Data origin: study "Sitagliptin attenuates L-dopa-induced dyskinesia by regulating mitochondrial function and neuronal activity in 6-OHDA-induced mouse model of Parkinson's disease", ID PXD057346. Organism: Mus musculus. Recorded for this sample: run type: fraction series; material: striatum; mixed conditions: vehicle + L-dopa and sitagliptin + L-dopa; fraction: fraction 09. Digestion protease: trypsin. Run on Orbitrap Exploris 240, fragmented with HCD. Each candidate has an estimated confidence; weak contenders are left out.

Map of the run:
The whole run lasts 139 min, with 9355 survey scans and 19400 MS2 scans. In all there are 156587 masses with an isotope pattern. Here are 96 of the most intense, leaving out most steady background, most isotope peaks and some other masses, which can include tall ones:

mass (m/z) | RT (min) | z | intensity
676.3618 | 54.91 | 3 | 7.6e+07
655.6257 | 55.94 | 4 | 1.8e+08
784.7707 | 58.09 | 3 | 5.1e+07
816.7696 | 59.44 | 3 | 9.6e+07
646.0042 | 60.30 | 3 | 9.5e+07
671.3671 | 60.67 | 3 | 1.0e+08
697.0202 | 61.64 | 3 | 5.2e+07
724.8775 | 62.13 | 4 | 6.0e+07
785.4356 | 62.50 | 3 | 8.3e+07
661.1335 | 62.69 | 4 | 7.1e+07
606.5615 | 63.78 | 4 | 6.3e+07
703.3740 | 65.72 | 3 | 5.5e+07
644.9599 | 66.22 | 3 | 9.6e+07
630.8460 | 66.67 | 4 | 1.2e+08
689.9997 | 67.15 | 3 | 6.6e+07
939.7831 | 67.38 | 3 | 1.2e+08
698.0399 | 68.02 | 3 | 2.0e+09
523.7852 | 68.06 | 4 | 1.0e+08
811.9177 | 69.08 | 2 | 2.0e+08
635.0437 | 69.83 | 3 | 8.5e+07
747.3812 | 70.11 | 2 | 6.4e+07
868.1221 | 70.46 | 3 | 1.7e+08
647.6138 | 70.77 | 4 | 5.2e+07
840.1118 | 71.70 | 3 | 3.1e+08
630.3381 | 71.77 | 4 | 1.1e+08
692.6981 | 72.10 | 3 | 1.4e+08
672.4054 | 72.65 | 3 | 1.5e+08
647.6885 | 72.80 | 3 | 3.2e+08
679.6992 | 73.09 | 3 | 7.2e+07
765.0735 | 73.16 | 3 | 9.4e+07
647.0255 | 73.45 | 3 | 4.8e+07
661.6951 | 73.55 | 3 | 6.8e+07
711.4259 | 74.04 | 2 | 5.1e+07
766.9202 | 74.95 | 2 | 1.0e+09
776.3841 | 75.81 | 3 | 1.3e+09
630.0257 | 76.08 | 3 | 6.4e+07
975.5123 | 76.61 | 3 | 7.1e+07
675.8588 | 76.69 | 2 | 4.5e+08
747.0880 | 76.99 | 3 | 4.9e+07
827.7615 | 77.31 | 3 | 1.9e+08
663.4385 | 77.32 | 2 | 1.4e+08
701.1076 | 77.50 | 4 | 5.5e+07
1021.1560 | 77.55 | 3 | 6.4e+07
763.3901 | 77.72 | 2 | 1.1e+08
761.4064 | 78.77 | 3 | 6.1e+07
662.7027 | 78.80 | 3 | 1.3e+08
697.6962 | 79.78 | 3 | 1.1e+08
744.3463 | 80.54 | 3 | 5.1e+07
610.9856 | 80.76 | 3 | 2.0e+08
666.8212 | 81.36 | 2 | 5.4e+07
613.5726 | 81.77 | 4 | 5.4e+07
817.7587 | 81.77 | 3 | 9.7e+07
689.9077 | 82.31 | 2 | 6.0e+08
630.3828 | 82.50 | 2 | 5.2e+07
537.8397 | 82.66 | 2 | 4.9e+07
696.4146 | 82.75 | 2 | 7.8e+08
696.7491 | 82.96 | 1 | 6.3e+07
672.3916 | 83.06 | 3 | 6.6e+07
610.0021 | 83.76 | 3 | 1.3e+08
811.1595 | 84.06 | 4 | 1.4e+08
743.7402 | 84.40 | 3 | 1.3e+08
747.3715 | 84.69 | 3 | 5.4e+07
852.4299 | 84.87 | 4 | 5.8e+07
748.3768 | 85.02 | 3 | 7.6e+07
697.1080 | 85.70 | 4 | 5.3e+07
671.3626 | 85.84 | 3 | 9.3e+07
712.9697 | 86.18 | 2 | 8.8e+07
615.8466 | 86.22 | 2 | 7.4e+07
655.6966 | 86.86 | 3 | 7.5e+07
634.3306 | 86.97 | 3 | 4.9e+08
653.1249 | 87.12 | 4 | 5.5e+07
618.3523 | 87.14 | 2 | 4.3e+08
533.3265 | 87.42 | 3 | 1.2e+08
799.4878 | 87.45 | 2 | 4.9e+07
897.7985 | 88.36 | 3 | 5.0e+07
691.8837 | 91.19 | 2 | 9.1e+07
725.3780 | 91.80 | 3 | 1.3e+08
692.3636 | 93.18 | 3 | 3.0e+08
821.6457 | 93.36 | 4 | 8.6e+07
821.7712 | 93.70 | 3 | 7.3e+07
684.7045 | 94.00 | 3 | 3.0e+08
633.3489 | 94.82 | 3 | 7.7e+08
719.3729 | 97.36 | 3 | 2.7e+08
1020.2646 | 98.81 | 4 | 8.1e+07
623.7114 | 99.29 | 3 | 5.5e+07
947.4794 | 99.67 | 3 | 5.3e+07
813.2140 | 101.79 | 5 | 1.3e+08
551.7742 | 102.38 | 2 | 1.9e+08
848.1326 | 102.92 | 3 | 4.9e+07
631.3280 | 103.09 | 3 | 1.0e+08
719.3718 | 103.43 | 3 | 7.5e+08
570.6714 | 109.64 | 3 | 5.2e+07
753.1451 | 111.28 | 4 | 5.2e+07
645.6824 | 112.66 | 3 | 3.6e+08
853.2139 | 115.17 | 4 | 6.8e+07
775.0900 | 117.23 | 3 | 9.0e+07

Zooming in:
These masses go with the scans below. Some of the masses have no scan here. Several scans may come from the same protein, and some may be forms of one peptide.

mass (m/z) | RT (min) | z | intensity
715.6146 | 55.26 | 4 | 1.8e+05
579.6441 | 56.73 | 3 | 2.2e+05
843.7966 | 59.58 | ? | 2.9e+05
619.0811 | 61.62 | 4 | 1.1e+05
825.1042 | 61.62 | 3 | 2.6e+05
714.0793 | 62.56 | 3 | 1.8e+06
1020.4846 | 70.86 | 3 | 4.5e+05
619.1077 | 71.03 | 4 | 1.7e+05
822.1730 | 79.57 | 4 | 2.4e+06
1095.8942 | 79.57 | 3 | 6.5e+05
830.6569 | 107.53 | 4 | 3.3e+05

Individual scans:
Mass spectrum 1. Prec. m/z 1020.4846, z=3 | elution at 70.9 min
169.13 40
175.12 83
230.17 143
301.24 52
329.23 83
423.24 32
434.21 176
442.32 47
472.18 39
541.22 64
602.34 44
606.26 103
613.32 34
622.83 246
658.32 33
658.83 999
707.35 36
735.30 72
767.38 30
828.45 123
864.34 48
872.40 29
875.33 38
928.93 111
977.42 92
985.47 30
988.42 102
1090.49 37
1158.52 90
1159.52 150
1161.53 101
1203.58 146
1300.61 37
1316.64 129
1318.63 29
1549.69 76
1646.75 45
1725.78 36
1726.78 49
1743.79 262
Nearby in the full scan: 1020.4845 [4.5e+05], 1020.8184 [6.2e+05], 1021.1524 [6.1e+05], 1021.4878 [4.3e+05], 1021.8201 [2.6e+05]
Suggested sequence: (+229.16)-VLC(+57.02)SRPVC(+57.02)DPPGSSDLILEEGDC(+57.02)VR
Confidence: very strong, 99%
Close rivals: -
Protein: Carbohydrate sulfotransferase 1 (Chst1, Q9EQC0)
Fragment matches:
175.12 → y1
230.17 → whole tag
301.24 → a1
329.23 → b1
423.24 → b5^2+
434.21 → y3
442.32 → b2
472.18 → int(PVC(+57.02)D)
541.22 → int(PPGSSD)
602.34 → b3
606.26 → y5
658.83 → b9^2+
707.35 → b10^2+
735.30 → y6
828.45 → b5-NH3
864.34 → y7
872.40 → y16^2+
928.93 → b15^2+
977.42 → y8
985.47 → b16^2+
1090.49 → y9
1203.58 → y10
1300.61 → y11-H2O
1316.64 → b9
1549.69 → y14
1646.75 → y15
1725.78 → y16-H2O
1726.78 → y16-NH3
1743.79 → y16

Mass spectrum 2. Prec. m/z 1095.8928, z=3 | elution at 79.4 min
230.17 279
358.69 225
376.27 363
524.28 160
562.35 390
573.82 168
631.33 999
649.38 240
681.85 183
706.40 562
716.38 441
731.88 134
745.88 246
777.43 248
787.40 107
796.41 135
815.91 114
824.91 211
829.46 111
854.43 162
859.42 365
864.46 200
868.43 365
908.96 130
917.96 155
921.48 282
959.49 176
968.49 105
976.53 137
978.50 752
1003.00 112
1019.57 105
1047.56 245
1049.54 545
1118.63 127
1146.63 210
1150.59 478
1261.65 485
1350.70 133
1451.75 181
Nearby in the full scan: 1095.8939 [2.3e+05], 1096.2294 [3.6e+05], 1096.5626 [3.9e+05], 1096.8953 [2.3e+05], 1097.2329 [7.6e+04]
Suggested sequence: (+229.16)-SRQDLFAVDTQTGSVTSLTAGGSAGSWK(+229.16)
Confidence: very strong, 99%
Close rivals: -
Protein: Acylamino-acid-releasing enzyme (Apeh, Q8R146)
Fragment matches:
230.17 → whole tag
358.69 → b4^2+
376.27 → y1
524.28 → b7^2+
562.35 → y2
573.82 → b8^2+
631.33 → b9^2+
649.38 → y3
681.85 → b10^2+
706.40 → y4
716.38 → b4
745.88 → b11^2+
777.43 → y5
787.40 → b12-H2O^2+
796.41 → b12^2+
815.91 → b13-H2O^2+
824.91 → b13^2+
829.46 → b5
859.42 → b14-H2O^2+
864.46 → y6
868.43 → b14^2+
908.96 → b15-H2O^2+
917.96 → b15^2+
921.48 → y7
959.49 → b16-H2O^2+
968.49 → b16^2+
976.53 → b6
978.50 → y8
1003.00 → b17-H2O^2+
1019.57 → a7
1047.56 → b7
1049.54 → y9
1118.63 → a8
1146.63 → b8
1150.59 → y10
1261.65 → b9
1350.70 → y12
1451.75 → y13

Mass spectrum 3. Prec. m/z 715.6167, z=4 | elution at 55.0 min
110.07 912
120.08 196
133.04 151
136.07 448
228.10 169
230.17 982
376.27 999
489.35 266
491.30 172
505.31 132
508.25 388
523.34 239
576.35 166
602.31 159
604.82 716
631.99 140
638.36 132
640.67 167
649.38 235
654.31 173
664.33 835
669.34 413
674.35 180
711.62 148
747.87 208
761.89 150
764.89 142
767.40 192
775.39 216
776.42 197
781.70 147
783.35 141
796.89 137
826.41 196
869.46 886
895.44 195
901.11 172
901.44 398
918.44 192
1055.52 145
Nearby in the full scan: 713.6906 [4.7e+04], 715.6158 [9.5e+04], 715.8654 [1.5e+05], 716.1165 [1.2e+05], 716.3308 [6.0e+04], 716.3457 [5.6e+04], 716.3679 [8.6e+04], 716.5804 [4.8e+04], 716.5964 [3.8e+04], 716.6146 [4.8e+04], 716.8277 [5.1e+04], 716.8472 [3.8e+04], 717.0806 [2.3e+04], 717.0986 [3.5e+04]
Suggested sequence: (+229.16)-YDVEK(+229.16)DEPVRDAN(+0.98)GYC(+57.02)IK(+229.16)
Confidence: strong, 95%
Close rivals: -
Protein: Long-chain fatty acid transport protein 2 (Slc27a2, O35488)
Fragment matches:
133.04 → C(cam) immonium
136.07 → Y immonium
230.17 → whole tag
376.27 → y1
489.35 → y2
508.25 → b2
602.31 → b11^3+
604.82 → b6^2+
649.38 → y3
654.31 → int(PVRDAN(+0.98))
664.33 → b13^3+
669.34 → b7^2+
761.89 → y11^2+
767.40 → b9^2+
826.41 → y12^2+
869.46 → y5
1055.52 → y7

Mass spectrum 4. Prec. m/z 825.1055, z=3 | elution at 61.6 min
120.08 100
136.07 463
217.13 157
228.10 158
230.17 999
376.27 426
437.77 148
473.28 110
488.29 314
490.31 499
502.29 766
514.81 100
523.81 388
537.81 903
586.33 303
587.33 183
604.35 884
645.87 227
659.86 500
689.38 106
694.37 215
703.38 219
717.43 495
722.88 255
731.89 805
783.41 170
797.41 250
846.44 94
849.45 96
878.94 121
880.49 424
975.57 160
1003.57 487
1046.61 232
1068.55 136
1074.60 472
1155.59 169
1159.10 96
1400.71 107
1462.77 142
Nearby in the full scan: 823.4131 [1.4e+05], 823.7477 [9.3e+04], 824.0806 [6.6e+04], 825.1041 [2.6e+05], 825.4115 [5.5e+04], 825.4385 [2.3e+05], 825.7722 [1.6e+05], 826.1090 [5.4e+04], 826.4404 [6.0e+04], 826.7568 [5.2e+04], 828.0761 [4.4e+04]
Suggested sequence: (+229.16)-EK(+229.16)GTEAPFSGMYLNNK(+229.16)
Confidence: very strong, 98%
Close rivals: -
Protein: Methionine-R-sulfoxide reductase B2, mitochondrial (Msrb2, Q78J03)
Fragment matches:
120.08 → F immonium
136.07 → Y immonium
230.17 → whole tag
376.27 → y1
437.77 → b4^2+
473.28 → y2-NH3
490.31 → y2
502.29 → b5^2+
537.81 → b6^2+
586.33 → b7^2+
587.33 → y3-NH3
604.35 → y3
659.86 → b8^2+
694.37 → b9-H2O^2+
703.38 → b9^2+
717.43 → y4
722.88 → b10-H2O^2+
731.89 → b10^2+
797.41 → b11^2+
878.94 → b12^2+
880.49 → y5
975.57 → a5
1003.57 → b5
1046.61 → a6
1068.55 → y7
1074.60 → b6
1155.59 → y8
1462.77 → b10

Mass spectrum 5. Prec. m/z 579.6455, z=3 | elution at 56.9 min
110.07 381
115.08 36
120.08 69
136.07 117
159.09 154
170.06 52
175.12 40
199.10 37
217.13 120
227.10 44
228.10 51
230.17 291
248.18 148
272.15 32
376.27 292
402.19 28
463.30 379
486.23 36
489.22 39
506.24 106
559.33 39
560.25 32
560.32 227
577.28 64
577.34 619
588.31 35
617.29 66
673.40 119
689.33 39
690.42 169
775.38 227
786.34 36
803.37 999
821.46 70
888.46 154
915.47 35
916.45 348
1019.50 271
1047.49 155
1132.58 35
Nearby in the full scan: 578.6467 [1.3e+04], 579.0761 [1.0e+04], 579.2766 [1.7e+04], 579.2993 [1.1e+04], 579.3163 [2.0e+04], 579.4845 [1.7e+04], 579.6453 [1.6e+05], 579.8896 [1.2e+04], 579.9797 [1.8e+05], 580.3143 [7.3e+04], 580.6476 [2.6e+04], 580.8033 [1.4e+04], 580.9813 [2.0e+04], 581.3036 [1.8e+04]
Suggested sequence: WYRAPEIMLNSK(+229.16)
Confidence: very strong, 99%
Close rivals: -
Protein: Mitogen-activated protein kinase 1 (Mapk1, P63085) (or a close relative)
Fragment matches:
136.07 → Y immonium
159.09 → W immonium
199.10 → int(PE-CO)
227.10 → int(PE)
230.17 → whole tag
376.27 → y1
402.19 → b6^2+
463.30 → y2
489.22 → b3-NH3
506.24 → b3
559.33 → y3-H2O
560.25 → b4-NH3
560.32 → y3-NH3
577.28 → b4
577.34 → y3
673.40 → y4-NH3
690.42 → y4
775.38 → a6
786.34 → b6-NH3
803.37 → b6
821.46 → y5
888.46 → a7
916.45 → b7
1019.50 → a8
1047.49 → b8

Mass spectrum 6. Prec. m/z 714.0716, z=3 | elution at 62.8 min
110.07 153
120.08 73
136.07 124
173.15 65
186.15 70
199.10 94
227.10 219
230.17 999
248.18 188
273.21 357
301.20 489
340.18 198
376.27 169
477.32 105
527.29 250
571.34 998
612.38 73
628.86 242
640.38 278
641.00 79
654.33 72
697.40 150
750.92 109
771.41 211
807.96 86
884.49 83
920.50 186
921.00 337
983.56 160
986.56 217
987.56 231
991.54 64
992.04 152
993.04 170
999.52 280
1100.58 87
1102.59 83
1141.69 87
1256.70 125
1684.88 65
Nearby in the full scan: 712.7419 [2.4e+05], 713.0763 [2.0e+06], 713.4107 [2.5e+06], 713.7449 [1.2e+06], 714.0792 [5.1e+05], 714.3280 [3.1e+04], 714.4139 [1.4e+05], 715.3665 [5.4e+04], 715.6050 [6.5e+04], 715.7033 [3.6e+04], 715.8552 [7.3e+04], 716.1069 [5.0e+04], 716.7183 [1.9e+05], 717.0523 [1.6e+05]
Suggested sequence: (+229.16)-APEIMLN(+0.98)SK(+229.16)GYTK(+229.16)
Confidence: very strong, 99%
Close rivals: -
Protein: Mitogen-activated protein kinase 1 (Mapk1, P63085) (or a close relative)
Fragment matches:
136.07 → Y immonium
199.10 → int(PE-CO)
227.10 → int(PE)
230.17 → whole tag
273.21 → a1
301.20 → b1
340.18 → int(PEI)
376.27 → y1
477.32 → y2
527.29 → b3
571.34 → y6^2+
612.38 → a4
628.86 → y7^2+
640.38 → b4
697.40 → y4
750.92 → b10^2+
771.41 → b5
884.49 → b6
920.50 → y12^2+
921.00 → y12^2+ 13C
999.52 → b7
1141.69 → y6
1256.70 → y7

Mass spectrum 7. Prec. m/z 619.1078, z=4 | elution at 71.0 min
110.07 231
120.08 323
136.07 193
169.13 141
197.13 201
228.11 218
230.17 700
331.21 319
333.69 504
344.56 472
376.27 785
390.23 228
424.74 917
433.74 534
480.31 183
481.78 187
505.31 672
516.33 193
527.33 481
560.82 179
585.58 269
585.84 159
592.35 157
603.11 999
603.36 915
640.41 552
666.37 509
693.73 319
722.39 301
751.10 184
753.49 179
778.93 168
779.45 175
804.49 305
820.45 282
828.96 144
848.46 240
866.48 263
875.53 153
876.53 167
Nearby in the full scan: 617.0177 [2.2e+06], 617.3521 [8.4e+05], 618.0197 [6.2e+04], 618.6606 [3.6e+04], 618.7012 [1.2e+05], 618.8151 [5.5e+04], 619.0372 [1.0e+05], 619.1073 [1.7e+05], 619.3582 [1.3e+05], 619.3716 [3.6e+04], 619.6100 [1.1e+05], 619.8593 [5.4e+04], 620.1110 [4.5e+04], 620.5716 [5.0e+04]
Suggested sequence: (+229.16)-TPVLLM(+15.99)LGQEDRRVPFK(+229.16)
Confidence: strong, 90%
Close rivals: -
Protein: Acylamino-acid-releasing enzyme (Apeh, Q8R146)
Fragment matches:
120.08 → F immonium
230.17 → whole tag
331.21 → b1
344.56 → y6^3+
376.27 → y1
516.33 → y6^2+
527.33 → b3
603.11 → precursor-CH4SO^4+
603.36 → y3-NH3
640.41 → b4
722.39 → y10-NH3^2+
753.49 → b5
778.93 → y11-NH3^2+
Looks chimeric with: (+229.16)-IHGEISIASVIEK(+229.16) (3+, m/z 618.70): b2 480.31, y2 505.31, b4 666.37, b5 779.45, y5 804.49, b6 866.48, y6 875.53

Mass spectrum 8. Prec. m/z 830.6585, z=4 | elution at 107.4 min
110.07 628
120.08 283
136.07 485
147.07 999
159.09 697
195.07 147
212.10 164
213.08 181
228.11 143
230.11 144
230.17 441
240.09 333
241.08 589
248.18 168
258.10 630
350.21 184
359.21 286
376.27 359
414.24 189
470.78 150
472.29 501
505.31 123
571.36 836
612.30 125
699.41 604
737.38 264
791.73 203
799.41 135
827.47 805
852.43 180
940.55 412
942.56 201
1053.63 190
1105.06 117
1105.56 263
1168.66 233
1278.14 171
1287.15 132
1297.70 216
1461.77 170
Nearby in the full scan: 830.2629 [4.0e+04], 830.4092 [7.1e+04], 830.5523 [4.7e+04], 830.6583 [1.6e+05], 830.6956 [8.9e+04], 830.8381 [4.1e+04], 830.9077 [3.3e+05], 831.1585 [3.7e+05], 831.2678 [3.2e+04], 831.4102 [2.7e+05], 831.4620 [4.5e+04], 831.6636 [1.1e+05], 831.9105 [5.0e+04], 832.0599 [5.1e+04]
Suggested sequence: (+229.16)-EIVQQLIDEYHAATRPDYISWGTQEQ
Confidence: strong, 90%
Close rivals: -
Protein: Tubulin gamma-1 chain (Tubg1, P83887)
Fragment matches:
110.07 → H immonium
136.07 → Y immonium
147.07 → y1
159.09 → W immonium
212.10 → int(TQ-H2O)
213.08 → int(PD)
230.11 → int(TQ)
230.17 → whole tag
258.10 → y2-H2O
359.21 → b1
472.29 → b2
571.36 → b3
699.41 → b4
799.41 → b11^2+
827.47 → b5
940.55 → b6
1053.63 → b7
1105.06 → b17^2+
1105.56 → b17^2+ 13C
1168.66 → b8
1278.14 → b20-NH3^2+
1297.70 → b9

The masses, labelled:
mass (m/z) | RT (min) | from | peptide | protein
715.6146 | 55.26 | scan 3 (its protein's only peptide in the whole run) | (+229.16)-YDVEK(+229.16)DEPVRDAN(+0.98)GYC(+57.02)IK(+229.16) | Slc27a2 (rests on one peptide)
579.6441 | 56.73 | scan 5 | WYRAPEIMLNSK(+229.16) | Mapk1 (or a close relative)
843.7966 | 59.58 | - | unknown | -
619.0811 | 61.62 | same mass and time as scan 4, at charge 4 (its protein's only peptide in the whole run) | (+229.16)-EK(+229.16)GTEAPFSGMYLNNK(+229.16) | Msrb2 (rests on one peptide)
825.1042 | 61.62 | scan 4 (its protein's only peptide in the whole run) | (+229.16)-EK(+229.16)GTEAPFSGMYLNNK(+229.16) | Msrb2 (rests on one peptide)
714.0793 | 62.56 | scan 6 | (+229.16)-APEIMLN(+0.98)SK(+229.16)GYTK(+229.16) | Mapk1 (or a close relative)
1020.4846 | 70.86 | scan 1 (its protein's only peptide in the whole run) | (+229.16)-VLC(+57.02)SRPVC(+57.02)DPPGSSDLILEEGDC(+57.02)VR | Chst1 (rests on one peptide)
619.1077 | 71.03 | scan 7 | (+229.16)-TPVLLM(+15.99)LGQEDRRVPFK(+229.16) | Apeh
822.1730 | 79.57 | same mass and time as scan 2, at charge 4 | (+229.16)-SRQDLFAVDTQTGSVTSLTAGGSAGSWK(+229.16) | Apeh
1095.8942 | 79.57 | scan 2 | (+229.16)-SRQDLFAVDTQTGSVTSLTAGGSAGSWK(+229.16) | Apeh
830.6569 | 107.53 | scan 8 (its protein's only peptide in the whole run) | (+229.16)-EIVQQLIDEYHAATRPDYISWGTQEQ | Tubg1 (rests on one peptide)

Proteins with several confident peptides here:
- Scans 2 and 7: 2 peptides of Acylamino-acid-releasing enzyme (Apeh, Q8R146). These scans cover residues 384-411 and 665-681 of its 732 residues.
- Scans 5 and 6: 2 peptides of Mitogen-activated protein kinase 1 (Mapk1, P63085). These scans cover residues 190-205 of its 358 residues. Each could also come from a close relative.